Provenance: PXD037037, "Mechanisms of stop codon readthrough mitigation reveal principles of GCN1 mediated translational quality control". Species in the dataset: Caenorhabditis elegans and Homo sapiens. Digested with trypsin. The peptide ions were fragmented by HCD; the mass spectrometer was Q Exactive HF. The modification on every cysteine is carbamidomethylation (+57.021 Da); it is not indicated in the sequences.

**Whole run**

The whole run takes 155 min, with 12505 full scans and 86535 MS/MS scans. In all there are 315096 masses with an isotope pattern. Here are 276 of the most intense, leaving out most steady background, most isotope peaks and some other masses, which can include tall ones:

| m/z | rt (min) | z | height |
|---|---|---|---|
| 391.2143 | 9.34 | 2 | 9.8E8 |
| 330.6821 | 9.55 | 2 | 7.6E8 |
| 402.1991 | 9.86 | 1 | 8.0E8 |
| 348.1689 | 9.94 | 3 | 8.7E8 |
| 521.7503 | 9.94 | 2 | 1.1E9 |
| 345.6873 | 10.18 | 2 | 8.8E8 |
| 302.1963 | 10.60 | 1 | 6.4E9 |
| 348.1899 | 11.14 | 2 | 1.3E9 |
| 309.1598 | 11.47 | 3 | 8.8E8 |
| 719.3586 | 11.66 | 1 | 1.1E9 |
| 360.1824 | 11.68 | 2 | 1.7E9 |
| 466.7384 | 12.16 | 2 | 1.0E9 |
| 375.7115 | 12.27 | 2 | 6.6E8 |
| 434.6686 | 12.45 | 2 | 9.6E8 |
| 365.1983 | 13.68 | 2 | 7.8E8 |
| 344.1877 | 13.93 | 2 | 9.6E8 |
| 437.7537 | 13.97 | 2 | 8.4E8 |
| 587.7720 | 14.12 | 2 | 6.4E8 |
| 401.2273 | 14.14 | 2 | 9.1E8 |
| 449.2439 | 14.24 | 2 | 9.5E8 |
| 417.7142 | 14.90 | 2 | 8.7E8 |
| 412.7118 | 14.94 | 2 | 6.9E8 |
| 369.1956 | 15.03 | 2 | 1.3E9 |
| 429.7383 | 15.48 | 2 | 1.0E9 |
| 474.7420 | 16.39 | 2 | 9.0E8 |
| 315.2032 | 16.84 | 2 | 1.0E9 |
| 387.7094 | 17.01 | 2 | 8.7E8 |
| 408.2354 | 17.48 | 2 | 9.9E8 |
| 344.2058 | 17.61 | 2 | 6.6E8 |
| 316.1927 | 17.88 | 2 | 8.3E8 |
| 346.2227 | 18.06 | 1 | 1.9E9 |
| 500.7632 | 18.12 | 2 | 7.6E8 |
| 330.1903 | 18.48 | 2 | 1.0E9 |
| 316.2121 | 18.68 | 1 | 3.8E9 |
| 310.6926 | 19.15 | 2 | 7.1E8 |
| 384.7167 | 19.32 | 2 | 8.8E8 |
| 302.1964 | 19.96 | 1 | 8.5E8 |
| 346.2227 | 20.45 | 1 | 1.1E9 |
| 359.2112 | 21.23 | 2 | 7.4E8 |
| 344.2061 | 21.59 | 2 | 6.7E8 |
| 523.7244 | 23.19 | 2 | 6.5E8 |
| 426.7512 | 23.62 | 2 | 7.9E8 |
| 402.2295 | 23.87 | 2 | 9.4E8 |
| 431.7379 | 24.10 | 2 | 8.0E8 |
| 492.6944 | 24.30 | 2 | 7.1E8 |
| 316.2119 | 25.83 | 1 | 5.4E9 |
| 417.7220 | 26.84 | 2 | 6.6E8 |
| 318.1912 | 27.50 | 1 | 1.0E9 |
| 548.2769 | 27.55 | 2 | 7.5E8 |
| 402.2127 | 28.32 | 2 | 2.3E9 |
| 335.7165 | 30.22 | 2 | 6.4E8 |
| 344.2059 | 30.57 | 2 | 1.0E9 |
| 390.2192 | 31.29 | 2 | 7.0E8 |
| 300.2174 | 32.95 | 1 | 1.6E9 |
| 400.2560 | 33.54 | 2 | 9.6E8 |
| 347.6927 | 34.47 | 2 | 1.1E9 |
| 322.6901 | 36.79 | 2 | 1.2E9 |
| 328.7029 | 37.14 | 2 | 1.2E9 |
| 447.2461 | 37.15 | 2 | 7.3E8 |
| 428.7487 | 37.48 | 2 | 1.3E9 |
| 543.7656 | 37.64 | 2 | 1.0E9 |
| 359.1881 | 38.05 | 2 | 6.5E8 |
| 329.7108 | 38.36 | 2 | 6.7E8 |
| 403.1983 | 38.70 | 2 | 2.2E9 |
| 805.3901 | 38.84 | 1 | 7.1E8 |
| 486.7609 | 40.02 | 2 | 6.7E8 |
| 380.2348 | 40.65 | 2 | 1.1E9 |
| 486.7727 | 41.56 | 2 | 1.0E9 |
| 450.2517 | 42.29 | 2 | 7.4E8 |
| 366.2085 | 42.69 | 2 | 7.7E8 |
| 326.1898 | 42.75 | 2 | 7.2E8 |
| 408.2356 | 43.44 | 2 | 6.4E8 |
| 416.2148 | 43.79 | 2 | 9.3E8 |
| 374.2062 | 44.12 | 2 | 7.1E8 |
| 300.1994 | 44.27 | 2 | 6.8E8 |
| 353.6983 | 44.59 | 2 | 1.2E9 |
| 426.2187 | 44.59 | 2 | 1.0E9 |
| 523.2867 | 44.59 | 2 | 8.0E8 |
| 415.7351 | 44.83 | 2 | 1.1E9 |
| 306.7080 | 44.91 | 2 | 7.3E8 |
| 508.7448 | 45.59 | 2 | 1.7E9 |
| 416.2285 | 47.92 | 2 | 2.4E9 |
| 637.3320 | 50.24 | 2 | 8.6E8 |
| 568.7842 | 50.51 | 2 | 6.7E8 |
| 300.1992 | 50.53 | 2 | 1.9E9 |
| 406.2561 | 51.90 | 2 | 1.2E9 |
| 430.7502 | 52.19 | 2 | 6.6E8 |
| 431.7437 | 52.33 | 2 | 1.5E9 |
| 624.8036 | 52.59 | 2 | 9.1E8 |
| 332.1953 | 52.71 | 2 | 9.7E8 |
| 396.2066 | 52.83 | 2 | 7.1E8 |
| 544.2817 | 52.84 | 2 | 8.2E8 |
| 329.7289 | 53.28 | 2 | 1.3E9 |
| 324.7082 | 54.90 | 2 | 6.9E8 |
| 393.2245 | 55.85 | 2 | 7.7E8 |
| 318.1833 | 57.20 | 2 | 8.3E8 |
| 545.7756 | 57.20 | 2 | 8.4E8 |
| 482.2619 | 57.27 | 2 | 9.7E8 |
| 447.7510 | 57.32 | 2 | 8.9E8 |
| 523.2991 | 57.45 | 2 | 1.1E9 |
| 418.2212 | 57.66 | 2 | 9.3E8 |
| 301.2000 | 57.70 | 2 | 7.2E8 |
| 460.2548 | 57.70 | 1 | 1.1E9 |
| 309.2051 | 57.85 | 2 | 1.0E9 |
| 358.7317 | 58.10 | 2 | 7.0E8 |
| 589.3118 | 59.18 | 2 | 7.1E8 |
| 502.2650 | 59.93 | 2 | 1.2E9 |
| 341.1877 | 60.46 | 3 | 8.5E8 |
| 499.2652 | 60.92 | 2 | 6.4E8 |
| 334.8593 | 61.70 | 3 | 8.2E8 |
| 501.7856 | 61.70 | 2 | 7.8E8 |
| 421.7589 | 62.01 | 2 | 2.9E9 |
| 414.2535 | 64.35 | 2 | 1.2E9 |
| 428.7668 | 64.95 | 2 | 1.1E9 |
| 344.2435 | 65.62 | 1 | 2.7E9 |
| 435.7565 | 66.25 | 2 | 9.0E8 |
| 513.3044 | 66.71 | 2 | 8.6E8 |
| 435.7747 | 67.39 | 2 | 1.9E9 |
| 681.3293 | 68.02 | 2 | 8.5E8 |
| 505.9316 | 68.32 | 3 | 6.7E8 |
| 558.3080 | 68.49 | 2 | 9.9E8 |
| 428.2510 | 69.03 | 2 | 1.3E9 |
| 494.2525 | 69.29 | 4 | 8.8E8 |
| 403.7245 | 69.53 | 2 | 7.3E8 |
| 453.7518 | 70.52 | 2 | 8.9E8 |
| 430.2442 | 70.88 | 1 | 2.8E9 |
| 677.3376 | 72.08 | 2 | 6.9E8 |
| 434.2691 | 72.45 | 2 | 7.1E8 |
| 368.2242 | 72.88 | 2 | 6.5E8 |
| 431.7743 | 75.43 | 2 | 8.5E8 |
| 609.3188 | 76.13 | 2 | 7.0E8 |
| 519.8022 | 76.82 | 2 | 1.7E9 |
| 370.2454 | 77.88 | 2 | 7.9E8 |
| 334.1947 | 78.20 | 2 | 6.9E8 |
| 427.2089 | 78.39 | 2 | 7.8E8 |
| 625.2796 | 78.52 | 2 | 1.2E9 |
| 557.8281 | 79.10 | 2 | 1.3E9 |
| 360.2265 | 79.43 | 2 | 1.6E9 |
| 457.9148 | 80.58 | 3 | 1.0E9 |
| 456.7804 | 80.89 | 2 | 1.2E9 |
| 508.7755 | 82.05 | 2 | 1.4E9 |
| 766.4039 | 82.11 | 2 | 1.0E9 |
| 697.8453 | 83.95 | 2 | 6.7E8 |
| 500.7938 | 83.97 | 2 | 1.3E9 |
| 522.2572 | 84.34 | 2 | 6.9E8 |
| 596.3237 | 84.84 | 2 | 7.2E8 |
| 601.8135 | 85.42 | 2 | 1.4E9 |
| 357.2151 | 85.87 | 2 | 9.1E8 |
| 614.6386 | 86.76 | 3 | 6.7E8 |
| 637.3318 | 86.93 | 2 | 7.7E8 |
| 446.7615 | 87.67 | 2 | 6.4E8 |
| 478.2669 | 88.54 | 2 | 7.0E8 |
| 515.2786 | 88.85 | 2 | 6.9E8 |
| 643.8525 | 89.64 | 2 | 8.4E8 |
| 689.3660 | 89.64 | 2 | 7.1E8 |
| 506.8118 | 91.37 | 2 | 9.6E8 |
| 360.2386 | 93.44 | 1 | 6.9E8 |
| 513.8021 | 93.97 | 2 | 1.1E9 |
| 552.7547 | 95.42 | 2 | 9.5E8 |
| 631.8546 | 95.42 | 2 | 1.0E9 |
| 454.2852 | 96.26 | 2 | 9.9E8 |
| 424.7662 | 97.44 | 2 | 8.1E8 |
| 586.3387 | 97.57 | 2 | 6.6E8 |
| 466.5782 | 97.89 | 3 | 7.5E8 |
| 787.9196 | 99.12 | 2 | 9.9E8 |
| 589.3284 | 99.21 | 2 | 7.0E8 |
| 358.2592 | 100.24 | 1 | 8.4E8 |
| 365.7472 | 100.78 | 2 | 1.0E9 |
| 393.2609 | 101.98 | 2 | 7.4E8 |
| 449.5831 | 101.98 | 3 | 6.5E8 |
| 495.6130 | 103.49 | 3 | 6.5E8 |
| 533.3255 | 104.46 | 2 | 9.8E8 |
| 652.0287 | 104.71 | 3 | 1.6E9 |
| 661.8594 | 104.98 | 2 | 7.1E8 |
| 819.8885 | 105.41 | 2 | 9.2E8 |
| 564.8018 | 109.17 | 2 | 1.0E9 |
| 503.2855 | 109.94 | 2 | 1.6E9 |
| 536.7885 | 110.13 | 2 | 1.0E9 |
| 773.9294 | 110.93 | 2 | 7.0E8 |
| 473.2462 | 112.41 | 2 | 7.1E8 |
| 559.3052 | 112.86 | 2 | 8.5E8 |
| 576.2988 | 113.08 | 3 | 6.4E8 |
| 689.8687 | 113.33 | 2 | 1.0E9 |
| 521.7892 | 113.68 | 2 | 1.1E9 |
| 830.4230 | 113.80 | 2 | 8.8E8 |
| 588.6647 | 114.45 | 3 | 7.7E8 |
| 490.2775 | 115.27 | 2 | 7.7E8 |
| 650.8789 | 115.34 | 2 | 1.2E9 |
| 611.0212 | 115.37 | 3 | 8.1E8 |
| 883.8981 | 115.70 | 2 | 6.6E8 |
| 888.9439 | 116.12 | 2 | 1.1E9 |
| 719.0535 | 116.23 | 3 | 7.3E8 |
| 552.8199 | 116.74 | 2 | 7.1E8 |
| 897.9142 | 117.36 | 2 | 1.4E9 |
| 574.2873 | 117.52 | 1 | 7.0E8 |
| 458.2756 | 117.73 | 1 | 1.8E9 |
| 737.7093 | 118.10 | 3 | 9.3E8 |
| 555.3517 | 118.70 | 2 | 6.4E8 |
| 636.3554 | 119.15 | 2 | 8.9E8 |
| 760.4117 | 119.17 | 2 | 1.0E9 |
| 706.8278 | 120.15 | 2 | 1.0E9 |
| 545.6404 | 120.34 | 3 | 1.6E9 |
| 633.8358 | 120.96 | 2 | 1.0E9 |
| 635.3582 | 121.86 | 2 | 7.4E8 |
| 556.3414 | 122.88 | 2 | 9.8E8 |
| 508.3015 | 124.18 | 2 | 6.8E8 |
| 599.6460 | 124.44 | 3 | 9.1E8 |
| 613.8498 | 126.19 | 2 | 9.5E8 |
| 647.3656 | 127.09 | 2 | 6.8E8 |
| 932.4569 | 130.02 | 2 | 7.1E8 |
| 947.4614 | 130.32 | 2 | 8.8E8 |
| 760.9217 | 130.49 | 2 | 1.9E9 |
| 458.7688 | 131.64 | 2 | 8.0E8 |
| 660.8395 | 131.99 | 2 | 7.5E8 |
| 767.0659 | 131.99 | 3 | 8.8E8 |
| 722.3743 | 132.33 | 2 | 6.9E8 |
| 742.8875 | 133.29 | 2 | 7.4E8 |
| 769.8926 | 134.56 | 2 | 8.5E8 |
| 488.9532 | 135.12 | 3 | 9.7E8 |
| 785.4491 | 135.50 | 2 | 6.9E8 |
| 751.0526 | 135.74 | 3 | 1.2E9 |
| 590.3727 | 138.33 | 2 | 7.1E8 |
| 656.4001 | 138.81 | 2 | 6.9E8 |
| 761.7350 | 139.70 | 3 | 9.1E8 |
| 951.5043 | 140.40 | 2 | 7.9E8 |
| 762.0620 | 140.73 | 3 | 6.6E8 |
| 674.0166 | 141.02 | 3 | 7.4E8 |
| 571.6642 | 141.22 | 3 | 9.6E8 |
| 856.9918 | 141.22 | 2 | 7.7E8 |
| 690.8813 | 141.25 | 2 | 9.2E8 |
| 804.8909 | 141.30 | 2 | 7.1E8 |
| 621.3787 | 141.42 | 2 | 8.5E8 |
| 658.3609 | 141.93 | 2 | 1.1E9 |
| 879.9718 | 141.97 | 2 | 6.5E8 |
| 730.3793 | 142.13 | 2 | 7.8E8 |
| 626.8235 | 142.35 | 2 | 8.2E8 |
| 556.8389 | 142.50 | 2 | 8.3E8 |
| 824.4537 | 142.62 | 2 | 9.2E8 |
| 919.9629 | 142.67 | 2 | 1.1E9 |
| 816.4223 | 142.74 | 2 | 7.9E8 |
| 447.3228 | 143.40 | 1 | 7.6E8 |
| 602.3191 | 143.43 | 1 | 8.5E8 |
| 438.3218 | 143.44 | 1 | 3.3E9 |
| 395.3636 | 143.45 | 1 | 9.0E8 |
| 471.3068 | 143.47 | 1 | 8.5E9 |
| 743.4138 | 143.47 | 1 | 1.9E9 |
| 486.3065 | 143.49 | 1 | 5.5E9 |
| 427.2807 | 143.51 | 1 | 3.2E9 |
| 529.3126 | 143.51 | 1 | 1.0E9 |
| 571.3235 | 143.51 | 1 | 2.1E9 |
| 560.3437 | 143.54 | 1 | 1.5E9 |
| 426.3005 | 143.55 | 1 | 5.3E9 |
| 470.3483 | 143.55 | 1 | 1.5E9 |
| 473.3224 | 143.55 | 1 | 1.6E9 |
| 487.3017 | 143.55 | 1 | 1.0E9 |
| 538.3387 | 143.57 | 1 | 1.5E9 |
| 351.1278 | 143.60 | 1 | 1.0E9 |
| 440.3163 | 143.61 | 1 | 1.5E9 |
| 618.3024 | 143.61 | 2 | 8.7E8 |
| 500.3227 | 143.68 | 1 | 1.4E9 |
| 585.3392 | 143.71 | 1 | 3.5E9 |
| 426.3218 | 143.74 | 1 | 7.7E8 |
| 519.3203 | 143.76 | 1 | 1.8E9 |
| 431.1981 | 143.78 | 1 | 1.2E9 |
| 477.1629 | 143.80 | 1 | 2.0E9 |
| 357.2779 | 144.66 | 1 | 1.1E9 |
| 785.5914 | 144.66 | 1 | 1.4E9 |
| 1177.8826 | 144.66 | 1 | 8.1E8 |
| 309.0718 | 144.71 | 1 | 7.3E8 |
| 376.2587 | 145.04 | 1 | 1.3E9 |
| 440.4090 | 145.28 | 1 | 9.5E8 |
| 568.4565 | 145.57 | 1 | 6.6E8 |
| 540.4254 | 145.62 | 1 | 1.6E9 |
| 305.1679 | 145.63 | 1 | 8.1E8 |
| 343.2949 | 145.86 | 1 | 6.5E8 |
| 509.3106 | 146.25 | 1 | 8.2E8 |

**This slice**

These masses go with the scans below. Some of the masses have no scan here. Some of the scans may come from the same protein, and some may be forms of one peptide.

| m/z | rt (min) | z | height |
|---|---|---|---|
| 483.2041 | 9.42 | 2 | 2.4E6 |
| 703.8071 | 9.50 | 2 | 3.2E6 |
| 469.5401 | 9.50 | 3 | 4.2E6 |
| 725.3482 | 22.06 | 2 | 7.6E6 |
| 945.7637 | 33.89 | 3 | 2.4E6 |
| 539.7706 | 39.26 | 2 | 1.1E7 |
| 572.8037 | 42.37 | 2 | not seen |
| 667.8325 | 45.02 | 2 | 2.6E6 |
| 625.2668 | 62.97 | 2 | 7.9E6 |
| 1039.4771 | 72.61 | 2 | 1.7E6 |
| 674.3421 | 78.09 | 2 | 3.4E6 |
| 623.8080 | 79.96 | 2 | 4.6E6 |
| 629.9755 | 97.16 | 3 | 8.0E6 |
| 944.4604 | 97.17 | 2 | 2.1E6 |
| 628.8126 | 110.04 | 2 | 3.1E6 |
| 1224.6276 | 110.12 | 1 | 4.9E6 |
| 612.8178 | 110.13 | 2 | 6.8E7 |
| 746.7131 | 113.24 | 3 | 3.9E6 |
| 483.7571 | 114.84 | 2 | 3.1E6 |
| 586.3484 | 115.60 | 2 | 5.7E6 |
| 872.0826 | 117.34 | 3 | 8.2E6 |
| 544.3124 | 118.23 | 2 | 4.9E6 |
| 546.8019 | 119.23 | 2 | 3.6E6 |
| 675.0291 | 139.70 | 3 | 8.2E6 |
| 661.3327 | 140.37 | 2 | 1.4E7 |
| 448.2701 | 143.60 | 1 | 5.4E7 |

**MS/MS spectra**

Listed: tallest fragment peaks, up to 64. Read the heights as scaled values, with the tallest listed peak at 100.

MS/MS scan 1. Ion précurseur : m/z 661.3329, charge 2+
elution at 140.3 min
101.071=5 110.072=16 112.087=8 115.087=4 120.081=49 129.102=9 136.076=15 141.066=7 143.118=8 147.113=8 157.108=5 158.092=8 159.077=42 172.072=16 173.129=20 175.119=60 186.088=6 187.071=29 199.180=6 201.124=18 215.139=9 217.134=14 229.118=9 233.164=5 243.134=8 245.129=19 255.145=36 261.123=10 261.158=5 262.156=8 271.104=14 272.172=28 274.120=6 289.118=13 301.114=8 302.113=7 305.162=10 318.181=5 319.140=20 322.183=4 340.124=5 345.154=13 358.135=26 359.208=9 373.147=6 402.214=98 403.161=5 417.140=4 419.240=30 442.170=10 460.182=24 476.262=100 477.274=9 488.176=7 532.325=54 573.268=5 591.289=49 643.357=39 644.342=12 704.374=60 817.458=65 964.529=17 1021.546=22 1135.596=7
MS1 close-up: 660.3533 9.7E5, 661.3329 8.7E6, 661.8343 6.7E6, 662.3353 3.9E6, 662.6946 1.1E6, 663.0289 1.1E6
Call: DANGFLIDGFPR - 0.99
Explained peaks: imm R-NH3 = 112.09, imm F = 120.08, y(1)-H2O = 157.11, y(1)-NH3 = 158.09, a(2) = 159.08, NG internal = 172.07, y(1) = 175.12, AN internal = 186.09, b(2) = 187.07, ID-CO internal = 201.12, FP-CO internal = 217.13, ID internal = 229.12, FL-CO internal = 233.16, FP internal = 245.13, y(2)-NH3 = 255.15, FL internal = 261.16, y(2) = 272.17, b(3) = 301.11, GFL internal = 318.18, NGF internal = 319.14, b(4)-H2O = 340.12, b(4) = 358.14, y(3)-NH3 = 402.21, y(3) = 419.24, y(4) = 476.26, b(5)-NH3 = 488.18, y(5) = 591.29, y(6) = 704.37, y(7) = 817.46, y(8) = 964.53, y(9) = 1021.55, y(10) = 1135.60

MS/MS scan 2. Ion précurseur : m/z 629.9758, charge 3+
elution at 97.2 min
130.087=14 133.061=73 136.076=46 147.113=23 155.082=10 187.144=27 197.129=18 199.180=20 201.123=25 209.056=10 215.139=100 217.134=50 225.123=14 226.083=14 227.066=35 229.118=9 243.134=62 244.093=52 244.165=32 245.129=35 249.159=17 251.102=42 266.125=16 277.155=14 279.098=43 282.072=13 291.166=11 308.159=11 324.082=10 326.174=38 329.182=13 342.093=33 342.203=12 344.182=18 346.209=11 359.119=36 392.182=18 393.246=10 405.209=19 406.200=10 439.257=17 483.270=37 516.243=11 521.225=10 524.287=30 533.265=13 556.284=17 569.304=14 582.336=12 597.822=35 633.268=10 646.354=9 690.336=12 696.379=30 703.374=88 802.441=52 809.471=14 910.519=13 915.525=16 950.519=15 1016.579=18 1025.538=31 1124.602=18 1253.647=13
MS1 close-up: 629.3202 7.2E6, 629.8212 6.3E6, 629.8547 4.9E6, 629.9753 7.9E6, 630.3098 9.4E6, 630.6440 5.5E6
Call: DQDYLEVDTLNVHQAK - 0.99
Explained peaks: y(1)-NH3 = 130.09, imm Y = 136.08, y(1) = 147.11, y(2)-NH3 = 201.12, b(2)-H2O = 226.08, b(2)-NH3 = 227.07, b(2) = 244.09, y(3)-NH3 = 329.18, b(3)-NH3 = 342.09, LEV internal = 342.20, y(3) = 346.21, b(3) = 359.12, DYL internal = 392.18, YLE internal = 406.20, y(4) = 483.27, DYLE internal = 521.23, y(5) = 582.34, y(6) = 696.38, y(7) = 809.47, y(8) = 910.52, y(9) = 1025.54, y(10) = 1124.60, y(11) = 1253.65

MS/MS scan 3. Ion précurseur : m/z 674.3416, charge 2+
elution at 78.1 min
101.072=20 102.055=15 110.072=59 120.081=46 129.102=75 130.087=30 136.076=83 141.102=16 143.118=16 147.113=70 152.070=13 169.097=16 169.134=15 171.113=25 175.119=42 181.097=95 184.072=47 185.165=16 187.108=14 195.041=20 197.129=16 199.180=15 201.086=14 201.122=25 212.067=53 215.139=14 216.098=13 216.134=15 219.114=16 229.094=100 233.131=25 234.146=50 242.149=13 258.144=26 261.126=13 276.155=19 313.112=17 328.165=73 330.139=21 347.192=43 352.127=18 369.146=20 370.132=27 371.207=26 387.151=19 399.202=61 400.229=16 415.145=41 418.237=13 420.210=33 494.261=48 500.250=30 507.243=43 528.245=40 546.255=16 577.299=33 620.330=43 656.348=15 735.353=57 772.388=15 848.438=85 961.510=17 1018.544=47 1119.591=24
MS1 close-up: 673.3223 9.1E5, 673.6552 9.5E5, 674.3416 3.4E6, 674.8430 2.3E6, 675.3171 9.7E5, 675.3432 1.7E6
Call: NNTGIIDLSGESK - 0.99
Explained peaks: imm E = 102.06, y(1)-H2O = 129.10, y(1)-NH3 = 130.09, y(1) = 147.11, b(2)-NH3 = 212.07, y(2)-H2O = 216.13, b(2) = 229.09, y(2) = 234.15, LSG internal = 258.14, b(3)-NH3 = 313.11, b(3) = 330.14, b(4)-NH3 = 370.13, y(4) = 420.21, b(5) = 500.25, y(5) = 507.24, y(6) = 620.33, y(7) = 735.35, y(8) = 848.44, y(10) = 1018.54, y(11) = 1119.59

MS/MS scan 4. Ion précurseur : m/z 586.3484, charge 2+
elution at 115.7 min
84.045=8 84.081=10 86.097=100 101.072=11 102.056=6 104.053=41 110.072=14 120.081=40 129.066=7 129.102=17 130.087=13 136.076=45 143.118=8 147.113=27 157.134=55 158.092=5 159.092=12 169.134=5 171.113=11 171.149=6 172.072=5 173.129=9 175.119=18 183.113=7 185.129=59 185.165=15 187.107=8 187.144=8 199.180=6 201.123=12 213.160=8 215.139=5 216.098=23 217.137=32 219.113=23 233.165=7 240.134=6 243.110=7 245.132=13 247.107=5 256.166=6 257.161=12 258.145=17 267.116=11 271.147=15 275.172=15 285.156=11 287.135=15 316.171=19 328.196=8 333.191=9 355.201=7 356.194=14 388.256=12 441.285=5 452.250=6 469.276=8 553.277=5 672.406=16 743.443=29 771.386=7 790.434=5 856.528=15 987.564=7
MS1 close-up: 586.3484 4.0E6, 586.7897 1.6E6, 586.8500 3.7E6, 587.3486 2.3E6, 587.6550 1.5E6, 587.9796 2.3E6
Call: ALMLAGNLIQK - 0.99
Explained peaks: imm Q-NH3 = 84.05, imm K-NH3 = 84.08, imm L/I = 86.10, imm Q = 101.07, imm M = 104.05, AG internal = 129.07, y(1)-H2O = 129.10, y(1)-NH3 = 130.09, y(1) = 147.11, a(2) = 157.13, GN internal = 172.07, b(2) = 185.13, LM-CO internal = 217.14, AGN internal = 243.11, LM internal = 245.13, y(2)-H2O = 257.16, y(2)-NH3 = 258.15, y(2) = 275.17, GNL internal = 285.16, b(3) = 316.17, y(6)-NH3^2 = 328.20, LAGN internal = 356.19, y(3) = 388.26, NLIQ internal = 469.28, y(6) = 672.41, y(7) = 743.44, y(8) = 856.53, y(9) = 987.56

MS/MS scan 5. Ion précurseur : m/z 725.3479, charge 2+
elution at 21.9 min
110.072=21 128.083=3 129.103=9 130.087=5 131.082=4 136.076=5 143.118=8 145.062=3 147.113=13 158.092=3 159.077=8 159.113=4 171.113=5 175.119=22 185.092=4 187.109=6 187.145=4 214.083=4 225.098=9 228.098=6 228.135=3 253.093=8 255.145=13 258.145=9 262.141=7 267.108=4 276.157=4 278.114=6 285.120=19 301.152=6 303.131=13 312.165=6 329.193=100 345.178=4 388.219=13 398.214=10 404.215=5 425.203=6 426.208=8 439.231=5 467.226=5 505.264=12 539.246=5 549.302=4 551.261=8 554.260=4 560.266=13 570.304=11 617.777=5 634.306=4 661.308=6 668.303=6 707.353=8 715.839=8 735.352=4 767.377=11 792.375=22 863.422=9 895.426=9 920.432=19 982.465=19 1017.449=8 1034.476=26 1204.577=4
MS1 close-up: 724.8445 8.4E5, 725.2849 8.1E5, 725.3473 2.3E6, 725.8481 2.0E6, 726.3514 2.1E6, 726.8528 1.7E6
Call: ASSGINGAGTETQEK - 0.99
Explained peaks: y(1)-H2O = 129.10, y(1)-NH3 = 130.09, a(2) = 131.08, y(1) = 147.11, b(2) = 159.08, b(3)-H2O = 228.10, y(2)-H2O = 258.15, y(2) = 276.16, b(4)-H2O = 285.12, b(4) = 303.13, SSGI internal = 345.18, y(3) = 404.22, y(4) = 505.26, y(5) = 634.31, y(6) = 735.35, y(7) = 792.38, y(8) = 863.42, y(9) = 920.43, y(10)-NH3 = 1017.45, y(10) = 1034.48, y(12) = 1204.58

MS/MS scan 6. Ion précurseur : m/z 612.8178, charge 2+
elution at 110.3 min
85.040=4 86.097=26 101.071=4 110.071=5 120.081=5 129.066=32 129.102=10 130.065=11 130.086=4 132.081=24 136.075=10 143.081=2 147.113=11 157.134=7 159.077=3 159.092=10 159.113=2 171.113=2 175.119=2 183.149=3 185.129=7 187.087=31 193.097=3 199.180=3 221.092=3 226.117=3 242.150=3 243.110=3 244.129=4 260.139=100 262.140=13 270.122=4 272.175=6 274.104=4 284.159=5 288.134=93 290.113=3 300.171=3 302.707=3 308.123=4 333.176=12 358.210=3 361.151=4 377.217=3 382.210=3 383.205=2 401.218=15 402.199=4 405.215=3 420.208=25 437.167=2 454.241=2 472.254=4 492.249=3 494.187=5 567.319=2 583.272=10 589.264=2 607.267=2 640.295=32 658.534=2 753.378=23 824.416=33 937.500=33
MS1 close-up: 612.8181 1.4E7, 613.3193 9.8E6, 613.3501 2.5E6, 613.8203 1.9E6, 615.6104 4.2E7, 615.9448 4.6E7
Call: TWLAIGYSADK - 0.99
Explained peaks: imm L/I = 86.10, y(1)-H2O = 129.10, y(1)-NH3 = 130.09, imm Y = 136.08, y(1) = 147.11, LA-CO internal = 157.13, SA internal = 159.08, imm W = 159.09, IG internal = 171.11, LA internal = 185.13, GY-CO internal = 193.10, GY internal = 221.09, AIG internal = 242.15, y(2)-H2O = 244.13, a(2) = 260.14, y(2) = 262.14, b(2)-H2O = 270.12, WL-CO internal = 272.18, SAD internal = 274.10, b(2) = 288.13, GYS-H2O internal = 290.11, WL internal = 300.17, GYS internal = 308.12, y(3) = 333.18, b(3)-H2O = 383.21, b(3) = 401.22, y(4)-H2O = 402.20, AIGY internal = 405.22, y(4) = 420.21, YSAD internal = 437.17, b(4)-H2O = 454.24, b(4) = 472.25, y(5) = 583.27, y(6) = 640.30, y(7) = 753.38, y(8) = 824.42, y(9) = 937.50

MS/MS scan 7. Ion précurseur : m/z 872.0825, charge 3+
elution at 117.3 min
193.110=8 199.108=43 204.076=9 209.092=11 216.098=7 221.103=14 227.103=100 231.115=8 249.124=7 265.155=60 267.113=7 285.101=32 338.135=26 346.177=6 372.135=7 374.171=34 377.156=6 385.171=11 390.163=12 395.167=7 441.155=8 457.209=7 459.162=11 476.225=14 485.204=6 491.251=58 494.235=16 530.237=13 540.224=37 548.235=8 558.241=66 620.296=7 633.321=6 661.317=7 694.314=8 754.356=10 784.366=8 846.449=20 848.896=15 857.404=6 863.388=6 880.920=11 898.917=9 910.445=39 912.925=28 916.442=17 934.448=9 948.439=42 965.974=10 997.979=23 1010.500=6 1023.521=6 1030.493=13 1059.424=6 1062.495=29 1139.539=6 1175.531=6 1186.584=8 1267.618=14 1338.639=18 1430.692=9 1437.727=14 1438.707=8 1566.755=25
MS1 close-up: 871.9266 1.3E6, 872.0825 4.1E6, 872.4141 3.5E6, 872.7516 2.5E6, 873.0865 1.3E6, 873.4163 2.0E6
Call: HM[Oxidation]SSVPVGYTNLQHEQAVEPEFV - 0.99
Explained peaks: EP-CO internal = 199.11, EP-H2O internal = 209.09, TN internal = 216.10, b(2)-CH4SO = 221.10, EP internal = 227.10, y(2) = 265.16, b(2) = 285.10, b(3) = 372.14, PEF internal = 374.17, b(4)-CH4SO = 395.17, b(4)-H2O = 441.16, b(4) = 459.16, y(4) = 491.25, b(5)-CH4SO = 494.24, a(5) = 530.24, b(5)-H2O = 540.22, b(5) = 558.24, y(5) = 620.30, b(7) = 754.36, b(14)^2 = 784.37, b(15)^2 = 848.90, b(9)-CH4SO = 910.45, b(16)^2 = 912.93, b(17)^2 = 948.44, b(18)^2 = 997.98, y(9)-NH3 = 1030.49, b(19)^2 = 1062.50, b(21)^2 = 1175.53, b(13) = 1430.69

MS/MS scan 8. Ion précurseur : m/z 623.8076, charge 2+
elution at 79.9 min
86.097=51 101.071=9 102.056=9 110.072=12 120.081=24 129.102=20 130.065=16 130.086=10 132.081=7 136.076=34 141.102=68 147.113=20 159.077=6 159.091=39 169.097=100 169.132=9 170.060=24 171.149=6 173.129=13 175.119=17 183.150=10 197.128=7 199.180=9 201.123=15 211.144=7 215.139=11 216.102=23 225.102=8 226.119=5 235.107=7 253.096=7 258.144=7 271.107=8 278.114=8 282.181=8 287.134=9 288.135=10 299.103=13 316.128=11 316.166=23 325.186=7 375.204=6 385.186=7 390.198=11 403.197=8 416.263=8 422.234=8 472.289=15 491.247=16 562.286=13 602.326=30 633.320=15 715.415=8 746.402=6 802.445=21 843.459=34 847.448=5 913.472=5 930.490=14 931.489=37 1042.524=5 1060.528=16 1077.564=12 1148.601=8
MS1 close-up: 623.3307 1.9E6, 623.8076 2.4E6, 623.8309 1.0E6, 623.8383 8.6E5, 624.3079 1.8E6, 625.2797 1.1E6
Call: WEESIGEIQR - 0.99
Explained peaks: imm L/I = 86.10, imm Q = 101.07, imm E = 102.06, imm W = 159.09, y(1) = 175.12, SIG internal = 258.14, a(2) = 288.14, b(2) = 316.13, y(3) = 416.26, y(5) = 602.33, y(6) = 715.42, y(7) = 802.45, y(8)-H2O = 913.47, y(8) = 931.49, y(9)-H2O = 1042.52, y(9) = 1060.53
Further peaks fit a co-eluting peptide: PAFSPLAATNEK/2 at m/z 623.33, with y(1) = 147.11, b(2) = 169.10, b(3) = 316.17, y(3) = 390.20, b(4) = 403.20, y(4) = 491.25, y(5) = 562.29, y(6) = 633.32, y(7) = 746.40, y(8) = 843.46, y(9) = 930.49, y(10) = 1077.56, y(11) = 1148.60

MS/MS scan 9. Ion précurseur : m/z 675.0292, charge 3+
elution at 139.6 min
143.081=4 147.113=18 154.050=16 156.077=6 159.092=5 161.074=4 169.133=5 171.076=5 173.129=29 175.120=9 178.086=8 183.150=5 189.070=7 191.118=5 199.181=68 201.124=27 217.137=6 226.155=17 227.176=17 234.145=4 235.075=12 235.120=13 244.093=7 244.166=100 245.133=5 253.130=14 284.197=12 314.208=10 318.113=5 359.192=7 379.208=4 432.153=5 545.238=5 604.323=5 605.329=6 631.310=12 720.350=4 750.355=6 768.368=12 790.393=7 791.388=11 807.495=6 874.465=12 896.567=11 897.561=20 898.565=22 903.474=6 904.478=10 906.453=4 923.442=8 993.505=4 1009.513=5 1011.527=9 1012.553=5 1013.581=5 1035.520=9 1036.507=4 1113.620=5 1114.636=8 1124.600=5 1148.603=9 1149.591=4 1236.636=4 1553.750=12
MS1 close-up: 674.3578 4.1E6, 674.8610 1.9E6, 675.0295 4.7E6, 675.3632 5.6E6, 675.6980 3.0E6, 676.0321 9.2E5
Call: IIGMENIQIHPTAFVDPK - 0.99
Explained peaks: y(1) = 147.11, a(2) = 199.18, y(2)-H2O = 226.16, b(2) = 227.18, y(2) = 244.17, b(3) = 284.20, GME internal = 318.11, y(3) = 359.19, QIH internal = 379.21, GMEN internal = 432.15, y(5) = 605.33, PTAFVD internal = 631.31, y(8) = 874.47, y(9)-H2O = 993.51, y(9) = 1011.53, b(9) = 1012.55, y(10) = 1124.60

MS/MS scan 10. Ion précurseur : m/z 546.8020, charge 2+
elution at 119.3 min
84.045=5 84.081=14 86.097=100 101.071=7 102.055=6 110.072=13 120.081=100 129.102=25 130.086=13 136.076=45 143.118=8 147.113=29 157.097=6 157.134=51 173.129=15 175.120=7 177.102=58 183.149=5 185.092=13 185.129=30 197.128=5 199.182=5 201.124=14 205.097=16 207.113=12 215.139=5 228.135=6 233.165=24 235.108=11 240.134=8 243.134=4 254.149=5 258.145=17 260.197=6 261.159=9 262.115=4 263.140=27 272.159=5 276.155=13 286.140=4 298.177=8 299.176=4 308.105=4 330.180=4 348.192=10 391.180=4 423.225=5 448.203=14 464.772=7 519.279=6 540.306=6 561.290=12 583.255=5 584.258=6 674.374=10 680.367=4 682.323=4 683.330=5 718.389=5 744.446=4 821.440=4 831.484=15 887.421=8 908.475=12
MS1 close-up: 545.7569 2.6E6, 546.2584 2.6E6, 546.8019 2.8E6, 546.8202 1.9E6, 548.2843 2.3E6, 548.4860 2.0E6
Call: ALSFLLGDEK - 0.99
Explained peaks: imm E-H2O = 84.05, imm K-NH3 = 84.08, imm L/I = 86.10, imm E = 102.06, imm F = 120.08, y(1)-H2O = 129.10, y(1)-NH3 = 130.09, y(1) = 147.11, a(2) = 157.13, LS-CO internal = 173.13, b(2) = 185.13, LS internal = 201.12, SF-CO internal = 207.11, FL-CO internal = 233.17, SF internal = 235.11, b(3)-H2O = 254.15, y(2)-H2O = 258.15, FL internal = 261.16, b(3) = 272.16, y(2) = 276.16, LGD internal = 286.14, LSF-H2O internal = 330.18, LSF internal = 348.19, y(3) = 391.18, y(4) = 448.20, y(5) = 561.29, y(6) = 674.37, y(7) = 821.44, y(8) = 908.48

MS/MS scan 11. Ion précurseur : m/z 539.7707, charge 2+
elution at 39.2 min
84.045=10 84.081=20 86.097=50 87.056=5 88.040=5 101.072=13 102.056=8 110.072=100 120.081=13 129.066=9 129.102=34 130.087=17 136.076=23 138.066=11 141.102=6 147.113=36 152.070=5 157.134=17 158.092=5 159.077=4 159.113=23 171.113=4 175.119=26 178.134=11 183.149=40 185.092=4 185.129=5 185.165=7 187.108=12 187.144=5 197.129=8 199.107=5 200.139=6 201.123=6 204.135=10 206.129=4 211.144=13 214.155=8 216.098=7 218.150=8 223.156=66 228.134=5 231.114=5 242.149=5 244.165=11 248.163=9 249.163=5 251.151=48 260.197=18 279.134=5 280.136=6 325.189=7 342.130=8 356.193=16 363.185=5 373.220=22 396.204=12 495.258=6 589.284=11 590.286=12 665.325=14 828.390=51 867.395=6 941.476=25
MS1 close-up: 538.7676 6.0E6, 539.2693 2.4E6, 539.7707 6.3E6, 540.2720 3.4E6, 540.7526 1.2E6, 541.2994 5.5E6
Call: HLYYEPTR - 0.99
Explained peaks: imm E-H2O = 84.05, imm L/I = 86.10, imm E = 102.06, imm H = 110.07, imm Y = 136.08, y(1)-NH3 = 158.09, PT-CO internal = 171.11, y(1) = 175.12, PT internal = 199.11, a(2) = 223.16, b(2) = 251.15, b(4)-H2O^2 = 280.14, y(3)-NH3 = 356.19, y(3) = 373.22, b(3)-H2O = 396.20, y(5) = 665.33, y(6) = 828.39, y(7) = 941.48

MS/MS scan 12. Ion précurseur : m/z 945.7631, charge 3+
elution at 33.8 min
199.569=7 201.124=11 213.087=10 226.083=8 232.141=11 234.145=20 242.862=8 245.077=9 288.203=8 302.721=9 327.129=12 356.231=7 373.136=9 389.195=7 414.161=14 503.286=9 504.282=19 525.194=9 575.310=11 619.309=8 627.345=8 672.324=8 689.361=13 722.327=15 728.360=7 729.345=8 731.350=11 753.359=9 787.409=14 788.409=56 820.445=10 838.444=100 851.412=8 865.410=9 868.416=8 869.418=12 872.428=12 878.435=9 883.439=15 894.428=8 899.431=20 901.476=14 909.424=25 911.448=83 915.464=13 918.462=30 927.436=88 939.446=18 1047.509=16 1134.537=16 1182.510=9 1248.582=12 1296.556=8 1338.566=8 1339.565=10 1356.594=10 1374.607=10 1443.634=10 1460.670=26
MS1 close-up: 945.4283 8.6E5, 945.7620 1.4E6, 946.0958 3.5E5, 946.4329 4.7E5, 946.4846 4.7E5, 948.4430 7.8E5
Call: VTTVHDNTASSSSSPDNSETQNNNLSK with an M+1 precursor - 0.90
Explained peaks: b(2) = 201.12, y(2) = 234.15, PDN internal = 327.13, SPDN internal = 414.16, y(5) = 575.31, y(6)-NH3 = 672.32, y(6) = 689.36, y(13)-NH3^2 = 722.33, b(8) = 868.42, b(8) 13C = 869.42, y(8) = 918.46, b(9) = 939.45, y(9) = 1047.51, y(10) = 1134.54, y(11) = 1248.58, b(14)-H2O = 1356.59, b(14) = 1374.61, y(13)-NH3 = 1443.63, y(13) = 1460.67

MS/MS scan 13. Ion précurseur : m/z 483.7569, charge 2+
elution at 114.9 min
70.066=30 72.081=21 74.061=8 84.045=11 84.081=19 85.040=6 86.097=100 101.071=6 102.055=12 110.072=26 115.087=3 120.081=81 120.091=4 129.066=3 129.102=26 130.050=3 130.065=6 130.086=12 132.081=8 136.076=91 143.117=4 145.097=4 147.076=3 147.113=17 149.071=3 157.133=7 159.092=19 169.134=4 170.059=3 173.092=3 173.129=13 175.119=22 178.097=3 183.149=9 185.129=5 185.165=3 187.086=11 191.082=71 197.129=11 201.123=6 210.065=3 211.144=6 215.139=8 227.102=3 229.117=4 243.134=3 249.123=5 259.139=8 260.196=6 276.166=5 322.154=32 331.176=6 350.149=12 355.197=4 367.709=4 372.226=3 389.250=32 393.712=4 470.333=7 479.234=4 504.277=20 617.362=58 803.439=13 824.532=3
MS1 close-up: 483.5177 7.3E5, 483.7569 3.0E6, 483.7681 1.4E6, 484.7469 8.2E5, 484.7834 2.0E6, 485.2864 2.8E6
Call: YWLDLTR - 0.99
Explained peaks: imm T = 74.06, imm L/I = 86.10, imm Y = 136.08, imm W = 159.09, y(1) = 175.12, LT-H2O internal = 197.13, LD-CO internal = 201.12, LT internal = 215.14, LD internal = 229.12, y(2)-NH3 = 259.14, y(2) = 276.17, a(2) = 322.15, b(2) = 350.15, y(3)-NH3 = 372.23, y(3) = 389.25, y(6)-NH3^2 = 393.71, y(4) = 504.28, y(5) = 617.36, y(6) = 803.44

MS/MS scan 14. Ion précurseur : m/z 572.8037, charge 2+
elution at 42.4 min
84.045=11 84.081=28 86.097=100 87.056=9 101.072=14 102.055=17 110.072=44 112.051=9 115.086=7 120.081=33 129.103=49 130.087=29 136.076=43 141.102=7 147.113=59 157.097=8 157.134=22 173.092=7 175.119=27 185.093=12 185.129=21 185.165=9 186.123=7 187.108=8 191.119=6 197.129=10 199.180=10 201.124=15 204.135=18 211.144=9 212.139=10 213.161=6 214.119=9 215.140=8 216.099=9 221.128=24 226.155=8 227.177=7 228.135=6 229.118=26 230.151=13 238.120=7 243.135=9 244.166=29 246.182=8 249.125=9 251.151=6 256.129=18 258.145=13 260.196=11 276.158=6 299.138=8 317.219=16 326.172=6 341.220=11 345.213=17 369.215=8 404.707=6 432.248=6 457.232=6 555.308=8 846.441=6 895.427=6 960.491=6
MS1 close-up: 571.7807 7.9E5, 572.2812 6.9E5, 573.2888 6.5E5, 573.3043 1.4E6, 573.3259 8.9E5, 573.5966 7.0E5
Call: LANGGGSGVDLGK - 0.99
Explained peaks: imm K-NH3 = 84.08, imm L/I = 86.10, imm N = 87.06, y(1)-H2O = 129.10, y(1)-NH3 = 130.09, y(1) = 147.11, a(2) = 157.13, b(2) = 185.13, y(2)-H2O = 186.12, y(2)-NH3 = 187.11, y(2) = 204.14, y(3) = 317.22, y(4) = 432.25, y(10) = 846.44, y(11) = 960.49

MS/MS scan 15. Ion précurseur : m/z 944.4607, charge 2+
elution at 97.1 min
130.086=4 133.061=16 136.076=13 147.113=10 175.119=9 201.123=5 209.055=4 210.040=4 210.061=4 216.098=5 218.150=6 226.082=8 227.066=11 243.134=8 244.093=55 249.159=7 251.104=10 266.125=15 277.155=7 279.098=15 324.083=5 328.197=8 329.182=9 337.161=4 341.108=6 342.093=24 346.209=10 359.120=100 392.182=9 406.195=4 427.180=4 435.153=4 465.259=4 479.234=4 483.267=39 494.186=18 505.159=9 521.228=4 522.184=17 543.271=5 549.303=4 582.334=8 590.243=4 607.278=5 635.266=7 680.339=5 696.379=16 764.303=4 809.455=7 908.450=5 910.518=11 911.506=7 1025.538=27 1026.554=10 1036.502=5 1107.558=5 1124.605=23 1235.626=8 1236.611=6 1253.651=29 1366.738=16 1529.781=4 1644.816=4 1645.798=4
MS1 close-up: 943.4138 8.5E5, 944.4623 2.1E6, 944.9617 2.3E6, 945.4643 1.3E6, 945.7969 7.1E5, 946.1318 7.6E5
The same neutral mass as scan 2, at another charge and at about the same time. The peaks in common include scan 2's y(4), y(5), y(6), y(7), y(8), y(9), y(10) and y(11).
Call: DQDYLEVDTLNVHQAK - 0.99
Explained peaks: y(1)-NH3 = 130.09, imm Y = 136.08, y(1) = 147.11, y(2)-NH3 = 201.12, a(2) = 216.10, y(2) = 218.15, b(2)-H2O = 226.08, b(2)-NH3 = 227.07, LE internal = 243.13, b(2) = 244.09, YL-CO internal = 249.16, DY-CO internal = 251.10, HQ internal = 266.13, YL internal = 277.16, DY internal = 279.10, y(3)-H2O = 328.20, y(3)-NH3 = 329.18, HQA internal = 337.16, b(3)-H2O = 341.11, b(3)-NH3 = 342.09, y(3) = 346.21, b(3) = 359.12, DYL internal = 392.18, YLE internal = 406.20, y(4)-H2O = 465.26, NVHQ internal = 479.23, y(4) = 483.27, a(4) = 494.19, b(4)-NH3 = 505.16, DYLE internal = 521.23, b(4) = 522.18, y(5) = 582.33, b(5) = 635.27, y(6) = 696.38, b(6) = 764.30, y(7) = 809.46, y(8) = 910.52, y(9) = 1025.54, y(10) = 1124.61, y(11)-H2O = 1235.63, y(11)-NH3 = 1236.61, y(11) = 1253.65, y(12) = 1366.74, y(13) = 1529.78, y(14) = 1644.82

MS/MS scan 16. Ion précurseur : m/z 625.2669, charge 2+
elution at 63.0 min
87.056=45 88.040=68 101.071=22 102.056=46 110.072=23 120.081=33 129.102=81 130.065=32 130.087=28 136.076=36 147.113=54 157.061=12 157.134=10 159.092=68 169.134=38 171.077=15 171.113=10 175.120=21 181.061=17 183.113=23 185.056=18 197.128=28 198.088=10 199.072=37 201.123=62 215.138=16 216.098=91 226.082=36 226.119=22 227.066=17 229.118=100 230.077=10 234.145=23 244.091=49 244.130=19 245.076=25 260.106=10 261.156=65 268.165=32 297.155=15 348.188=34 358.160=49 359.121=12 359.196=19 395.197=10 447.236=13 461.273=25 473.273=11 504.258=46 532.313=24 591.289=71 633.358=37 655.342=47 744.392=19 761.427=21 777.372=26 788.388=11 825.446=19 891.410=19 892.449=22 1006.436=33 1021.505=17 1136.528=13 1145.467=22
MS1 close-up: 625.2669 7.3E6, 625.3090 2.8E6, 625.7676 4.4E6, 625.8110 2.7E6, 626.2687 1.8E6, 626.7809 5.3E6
Call: NEDNWSGWNK - 0.99
Explained peaks: a(1) = 87.06, imm D = 88.04, imm E = 102.06, y(1)-H2O = 129.10, y(1)-NH3 = 130.09, y(1) = 147.11, imm W = 159.09, a(2) = 216.10, b(2)-H2O = 226.08, b(2)-NH3 = 227.07, b(2) = 244.09, y(2)-NH3 = 244.13, y(2) = 261.16, b(3) = 359.12, y(3) = 447.24, y(4) = 504.26, y(5) = 591.29, y(6) = 777.37, y(7) = 891.41, y(8) = 1006.44

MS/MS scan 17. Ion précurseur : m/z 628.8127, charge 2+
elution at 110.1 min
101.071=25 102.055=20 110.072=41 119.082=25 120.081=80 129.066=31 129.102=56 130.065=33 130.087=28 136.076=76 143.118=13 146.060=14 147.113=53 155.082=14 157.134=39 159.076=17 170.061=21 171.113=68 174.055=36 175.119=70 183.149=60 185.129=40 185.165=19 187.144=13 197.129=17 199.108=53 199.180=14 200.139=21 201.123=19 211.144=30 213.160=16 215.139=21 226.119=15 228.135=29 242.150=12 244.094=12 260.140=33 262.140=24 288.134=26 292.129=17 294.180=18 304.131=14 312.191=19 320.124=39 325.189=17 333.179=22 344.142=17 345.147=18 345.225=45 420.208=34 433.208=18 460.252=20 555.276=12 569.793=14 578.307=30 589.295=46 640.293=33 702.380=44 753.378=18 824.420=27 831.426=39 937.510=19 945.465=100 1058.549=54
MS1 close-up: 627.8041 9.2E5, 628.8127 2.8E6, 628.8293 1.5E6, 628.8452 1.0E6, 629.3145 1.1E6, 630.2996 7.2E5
Relative to scan 6, the neutral mass is about 31.99 Da heavier. The peaks in common include that scan's y(1), y(2), y(3), y(4), y(6), y(7), y(8) and y(9). Shifted by that mass: that scan's b(2) to 320.12, b(3) to 433.21.
Call: TW[Dioxidation]LAIGYSADK - 0.90
Explained peaks: y(1)-H2O = 129.10, y(1)-NH3 = 130.09, imm Y = 136.08, y(1) = 147.11, AIG internal = 242.15, y(2) = 262.14, a(2) = 292.13, b(2) = 320.12, y(3) = 333.18, y(4) = 420.21, b(3) = 433.21, y(9)-H2O^2 = 460.25, y(6) = 640.29, y(7) = 753.38, y(8) = 824.42, y(9) = 937.51

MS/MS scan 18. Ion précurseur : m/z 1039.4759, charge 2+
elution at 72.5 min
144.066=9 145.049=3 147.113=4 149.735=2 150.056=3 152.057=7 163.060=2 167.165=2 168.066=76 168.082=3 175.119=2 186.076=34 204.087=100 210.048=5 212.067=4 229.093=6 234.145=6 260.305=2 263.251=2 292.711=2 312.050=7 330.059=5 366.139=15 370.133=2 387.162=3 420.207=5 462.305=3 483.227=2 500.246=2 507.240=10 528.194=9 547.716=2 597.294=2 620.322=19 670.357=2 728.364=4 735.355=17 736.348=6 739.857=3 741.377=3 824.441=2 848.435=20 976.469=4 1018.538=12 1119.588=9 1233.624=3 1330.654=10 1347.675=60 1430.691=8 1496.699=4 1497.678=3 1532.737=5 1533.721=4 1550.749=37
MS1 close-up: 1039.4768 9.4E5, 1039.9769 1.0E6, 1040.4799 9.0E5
Call: N[Glycan:HexNAc2Hex2]NTGIIDLSGESK - 0.90
Explained peaks: oxonium HexNAc fragment = 144.07, y(1) = 147.11, oxonium HexNAc-2H2O = 168.07, oxonium HexNAc-H2O = 186.08, oxonium HexNAc = 204.09, b(2)-NH3 = 212.07, b(2) = 229.09, y(2) = 234.15, oxonium HexHexNAc = 366.14, b(4)-NH3 = 370.13, b(4) = 387.16, y(4) = 420.21, b(5) = 500.25, y(5) = 507.24, oxonium Hex2HexNAc = 528.19, y(6) = 620.32, b(7) = 728.36, y(7) = 735.36, y(8) = 848.44, y(10) = 1018.54, y(11) = 1119.59, y(12) = 1233.62, Y0 = 1347.68, Y1 = 1550.75

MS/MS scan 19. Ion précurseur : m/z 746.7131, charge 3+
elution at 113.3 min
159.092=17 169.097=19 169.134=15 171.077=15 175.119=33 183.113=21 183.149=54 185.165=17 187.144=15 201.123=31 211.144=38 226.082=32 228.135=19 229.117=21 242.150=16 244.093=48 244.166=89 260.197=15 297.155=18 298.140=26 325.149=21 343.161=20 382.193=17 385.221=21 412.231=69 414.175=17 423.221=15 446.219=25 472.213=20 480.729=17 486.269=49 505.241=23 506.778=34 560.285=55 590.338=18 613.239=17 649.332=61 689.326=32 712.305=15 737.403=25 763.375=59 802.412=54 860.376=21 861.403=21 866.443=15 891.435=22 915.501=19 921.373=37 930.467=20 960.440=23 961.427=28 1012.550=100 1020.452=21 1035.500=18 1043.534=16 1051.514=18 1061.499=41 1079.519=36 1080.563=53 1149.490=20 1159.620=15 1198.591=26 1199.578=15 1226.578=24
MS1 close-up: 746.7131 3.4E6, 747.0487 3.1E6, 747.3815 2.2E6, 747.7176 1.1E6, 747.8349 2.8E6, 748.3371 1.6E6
Call: RVETYNQSTFPIIEHFEK - 0.99
Explained peaks: PI-CO internal = 183.15, VE-CO internal = 201.12, PI internal = 211.14, VE internal = 229.12, b(6)^2 = 382.19, b(3) = 385.22, y(3) = 423.22, b(7)^2 = 446.22, b(8)-H2O^2 = 480.73, b(4) = 486.27, y(8)^2 = 506.78, y(4) = 560.29, b(5) = 649.33, y(5) = 689.33, PIIEHF internal = 737.40, b(6) = 763.38, y(6) = 802.41, b(7) = 891.44, y(7) = 915.50, y(8) = 1012.55, a(9) = 1051.51, b(9)-H2O = 1061.50, b(9) = 1079.52, y(9) = 1159.62, a(10) = 1198.59, b(10) = 1226.58

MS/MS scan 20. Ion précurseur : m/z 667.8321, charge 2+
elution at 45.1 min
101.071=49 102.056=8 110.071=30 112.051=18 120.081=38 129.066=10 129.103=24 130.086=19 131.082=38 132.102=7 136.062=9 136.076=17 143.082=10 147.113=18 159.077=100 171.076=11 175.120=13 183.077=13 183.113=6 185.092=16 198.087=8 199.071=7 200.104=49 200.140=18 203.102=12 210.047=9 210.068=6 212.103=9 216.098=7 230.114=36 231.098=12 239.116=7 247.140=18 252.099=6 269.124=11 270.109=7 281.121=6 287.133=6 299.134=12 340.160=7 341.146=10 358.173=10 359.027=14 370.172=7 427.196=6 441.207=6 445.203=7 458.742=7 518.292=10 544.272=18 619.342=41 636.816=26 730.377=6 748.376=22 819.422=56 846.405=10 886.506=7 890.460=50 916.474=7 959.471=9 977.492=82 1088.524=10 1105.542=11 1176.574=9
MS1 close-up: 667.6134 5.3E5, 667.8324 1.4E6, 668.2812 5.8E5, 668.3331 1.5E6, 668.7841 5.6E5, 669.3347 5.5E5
Call: SAAQSAAETRTEL - 0.99
Explained peaks: imm Q = 101.07, imm E = 102.06, a(2) = 131.08, y(1) = 132.10, AA internal = 143.08, b(2) = 159.08, QS-H2O internal = 198.09, AQ internal = 200.10, ET-CO internal = 203.10, b(3)-H2O = 212.10, QS internal = 216.10, b(3) = 230.11, ET internal = 231.10, AQS-H2O internal = 269.12, AQS internal = 287.13, b(4)-H2O = 340.16, b(4)-NH3 = 341.15, b(4) = 358.17, b(5)-H2O = 427.20, b(5) = 445.20, y(4) = 518.29, y(10)-H2O^2 = 544.27, y(5) = 619.34, y(6)-H2O = 730.38, y(6) = 748.38, y(7) = 819.42, y(8) = 890.46, y(9)-H2O = 959.47, y(9) = 977.49, y(10)-NH3 = 1088.52, y(10) = 1105.54, y(11) = 1176.57

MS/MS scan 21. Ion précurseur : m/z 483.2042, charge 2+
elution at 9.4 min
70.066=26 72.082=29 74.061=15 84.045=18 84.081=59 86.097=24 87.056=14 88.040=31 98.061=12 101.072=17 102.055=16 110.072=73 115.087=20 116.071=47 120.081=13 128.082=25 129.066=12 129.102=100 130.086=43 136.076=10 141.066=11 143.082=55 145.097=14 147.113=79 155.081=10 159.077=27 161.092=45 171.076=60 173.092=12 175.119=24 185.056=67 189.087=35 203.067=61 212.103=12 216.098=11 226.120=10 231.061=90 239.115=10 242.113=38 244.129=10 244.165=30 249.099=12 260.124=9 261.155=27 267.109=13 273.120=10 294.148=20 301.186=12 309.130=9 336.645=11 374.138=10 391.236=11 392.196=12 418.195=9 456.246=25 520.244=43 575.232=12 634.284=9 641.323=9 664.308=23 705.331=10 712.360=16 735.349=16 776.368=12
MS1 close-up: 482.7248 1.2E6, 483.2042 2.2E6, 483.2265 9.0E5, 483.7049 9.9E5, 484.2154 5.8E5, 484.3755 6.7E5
Call: DDAGTNMNK - 0.99
Explained peaks: imm T = 74.06, imm K-NH3 = 84.08, imm N = 87.06, a(1) = 88.04, y(1)-H2O = 129.10, y(1)-NH3 = 130.09, y(1) = 147.11, a(2) = 203.07, b(2) = 231.06, y(2)-NH3 = 244.13, y(2) = 261.16, GTN internal = 273.12, y(3) = 392.20, y(6) = 664.31, y(7) = 735.35

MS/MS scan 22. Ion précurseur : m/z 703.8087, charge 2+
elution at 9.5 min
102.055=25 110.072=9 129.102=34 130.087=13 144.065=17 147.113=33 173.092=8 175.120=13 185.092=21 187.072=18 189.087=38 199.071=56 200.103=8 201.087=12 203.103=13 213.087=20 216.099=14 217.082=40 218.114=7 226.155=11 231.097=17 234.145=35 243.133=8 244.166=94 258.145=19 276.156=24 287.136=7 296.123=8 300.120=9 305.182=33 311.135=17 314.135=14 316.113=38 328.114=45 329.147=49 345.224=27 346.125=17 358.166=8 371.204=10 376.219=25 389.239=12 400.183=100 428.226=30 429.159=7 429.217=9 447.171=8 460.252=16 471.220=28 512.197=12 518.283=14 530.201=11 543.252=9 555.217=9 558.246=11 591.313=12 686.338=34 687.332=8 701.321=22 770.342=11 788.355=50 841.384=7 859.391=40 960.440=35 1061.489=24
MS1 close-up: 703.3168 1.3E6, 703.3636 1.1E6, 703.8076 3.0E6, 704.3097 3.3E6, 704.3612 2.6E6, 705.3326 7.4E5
Call: DTETTASGTDGHSK - 0.99
Explained peaks: imm E = 102.06, imm H = 110.07, y(1)-H2O = 129.10, y(1)-NH3 = 130.09, y(1) = 147.11, a(2) = 189.09, b(2)-H2O = 199.07, ASG internal = 216.10, b(2) = 217.08, y(2) = 234.15, b(3)-H2O = 328.11, b(3) = 346.13, y(3) = 371.20, y(4) = 428.23, b(4)-H2O = 429.16, b(4) = 447.17, y(5) = 543.25, y(7) = 701.32, y(8)-H2O = 770.34, y(8) = 788.36, y(9)-H2O = 841.38, y(9) = 859.39, y(10) = 960.44, y(11) = 1061.49

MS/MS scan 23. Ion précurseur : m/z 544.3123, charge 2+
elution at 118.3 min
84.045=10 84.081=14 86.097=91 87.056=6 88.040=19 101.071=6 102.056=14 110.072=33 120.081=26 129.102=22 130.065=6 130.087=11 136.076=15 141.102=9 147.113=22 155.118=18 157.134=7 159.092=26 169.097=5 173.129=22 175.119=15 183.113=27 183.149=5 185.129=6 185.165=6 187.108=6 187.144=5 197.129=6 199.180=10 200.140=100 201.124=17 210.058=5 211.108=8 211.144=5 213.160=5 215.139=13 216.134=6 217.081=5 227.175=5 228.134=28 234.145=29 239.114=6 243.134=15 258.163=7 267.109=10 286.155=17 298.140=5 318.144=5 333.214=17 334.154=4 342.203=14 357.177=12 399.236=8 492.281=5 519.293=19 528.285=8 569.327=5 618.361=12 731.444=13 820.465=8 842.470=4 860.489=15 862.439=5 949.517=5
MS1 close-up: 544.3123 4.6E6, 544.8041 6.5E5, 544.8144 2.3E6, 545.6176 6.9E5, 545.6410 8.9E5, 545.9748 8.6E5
Call: NLEIVWVSK - 0.99
Explained peaks: imm E-H2O = 84.05, imm K-NH3 = 84.08, imm L/I = 86.10, a(1) = 87.06, imm E = 102.06, y(1)-H2O = 129.10, y(1)-NH3 = 130.09, y(1) = 147.11, imm W = 159.09, VS-H2O internal = 169.10, IV-CO internal = 185.17, VS internal = 187.11, a(2) = 200.14, b(2)-NH3 = 211.11, IV internal = 213.16, LE-CO internal = 215.14, y(2)-H2O = 216.13, b(2) = 228.13, y(2) = 234.15, LE internal = 243.13, VW-CO internal = 258.16, VW internal = 286.16, y(3) = 333.21, EIV internal = 342.20, b(3) = 357.18, IVW internal = 399.24, y(4) = 519.29, EIVW internal = 528.29, b(5) = 569.33, y(5) = 618.36, y(6) = 731.44, y(7)-H2O = 842.47, y(7) = 860.49

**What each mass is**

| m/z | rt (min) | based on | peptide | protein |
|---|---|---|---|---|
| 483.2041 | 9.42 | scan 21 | DDAGTNMNK | C44B7.5 |
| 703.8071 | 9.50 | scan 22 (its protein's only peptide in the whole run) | DTETTASGTDGHSK | taf-9 (rests on one peptide) |
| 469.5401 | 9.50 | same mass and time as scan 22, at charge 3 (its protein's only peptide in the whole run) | DTETTASGTDGHSK | taf-9 (rests on one peptide) |
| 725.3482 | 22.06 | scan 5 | ASSGINGAGTETQEK | fumarate reductase (NADH) (Q09567) |
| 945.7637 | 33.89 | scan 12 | VTTVHDNTASSSSSPDNSETQNNNLSK with an M+1 precursor | frm-4 |
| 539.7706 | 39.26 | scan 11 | HLYYEPTR | frm-4 |
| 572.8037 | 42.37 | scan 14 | LANGGGSGVDLGK | frm-4 |
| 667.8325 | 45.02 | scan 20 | SAAQSAAETRTEL | fumarate reductase (NADH) (Q09567) |
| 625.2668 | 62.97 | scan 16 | NEDNWSGWNK | C29F7.3 |
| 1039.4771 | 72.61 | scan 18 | N[Glycan:HexNAc2Hex2]NTGIIDLSGESK | C44B7.5 |
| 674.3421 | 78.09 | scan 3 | NNTGIIDLSGESK | C44B7.5 |
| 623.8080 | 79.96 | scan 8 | WEESIGEIQR | syf-3 |
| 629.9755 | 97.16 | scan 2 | DQDYLEVDTLNVHQAK | lron-8 |
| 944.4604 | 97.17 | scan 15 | DQDYLEVDTLNVHQAK | lron-8 |
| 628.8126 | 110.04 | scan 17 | TW[Dioxidation]LAIGYSADK | C44B7.5 |
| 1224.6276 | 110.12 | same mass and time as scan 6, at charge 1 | TWLAIGYSADK | C44B7.5 |
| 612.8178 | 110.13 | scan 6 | TWLAIGYSADK | C44B7.5 |
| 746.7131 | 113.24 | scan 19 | RVETYNQSTFPIIEHFEK | C29F7.3 |
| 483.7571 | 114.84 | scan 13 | YWLDLTR | frm-4 |
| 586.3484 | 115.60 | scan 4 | ALMLAGNLIQK | lron-8 |
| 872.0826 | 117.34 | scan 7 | HM[Oxidation]SSVPVGYTNLQHEQAVEPEFV | lron-8 |
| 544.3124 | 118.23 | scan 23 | NLEIVWVSK | C30H6.8 |
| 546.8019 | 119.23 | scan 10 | ALSFLLGDEK | cdc-48.3 |
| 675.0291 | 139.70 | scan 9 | IIGMENIQIHPTAFVDPK | fumarate reductase (NADH) (Q09567) |
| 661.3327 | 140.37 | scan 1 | DANGFLIDGFPR | C29F7.3 |
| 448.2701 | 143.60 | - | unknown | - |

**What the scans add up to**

- Scans 1, 16 and 19: 3 peptides of UMP-CMP kinase 1 (C29F7.3, O17622). These scans cover residues 80-101 and 144-161 of its 191 residues.
- Scans 2, 4, 7 and 15: 3 peptides of LRRCT domain-containing protein (lron-8, Q9N5D7). These scans cover residues 43-58, 205-215 and 319-341 of its 341 residues.
- Scans 3, 6, 17, 18 and 21: 3 peptides of Uncharacterized protein C44B7.5 (C44B7.5, Q18594). These scans cover residues 76-86, 99-107 and 197-209 of its 236 residues.
- Scans 5, 9 and 20: 3 peptides of fumarate reductase (NADH) (CELE_F48E8.3, Q09567). These scans cover residues 50-64, 249-266 and 481-493 of its 493 residues.
- Scans 11, 12, 13 and 14: 4 peptides of FERM domain-containing protein (frm-4, H2KYZ7). These scans cover residues 82-88, 457-483, 557-569 and 650-657 of its 672 residues.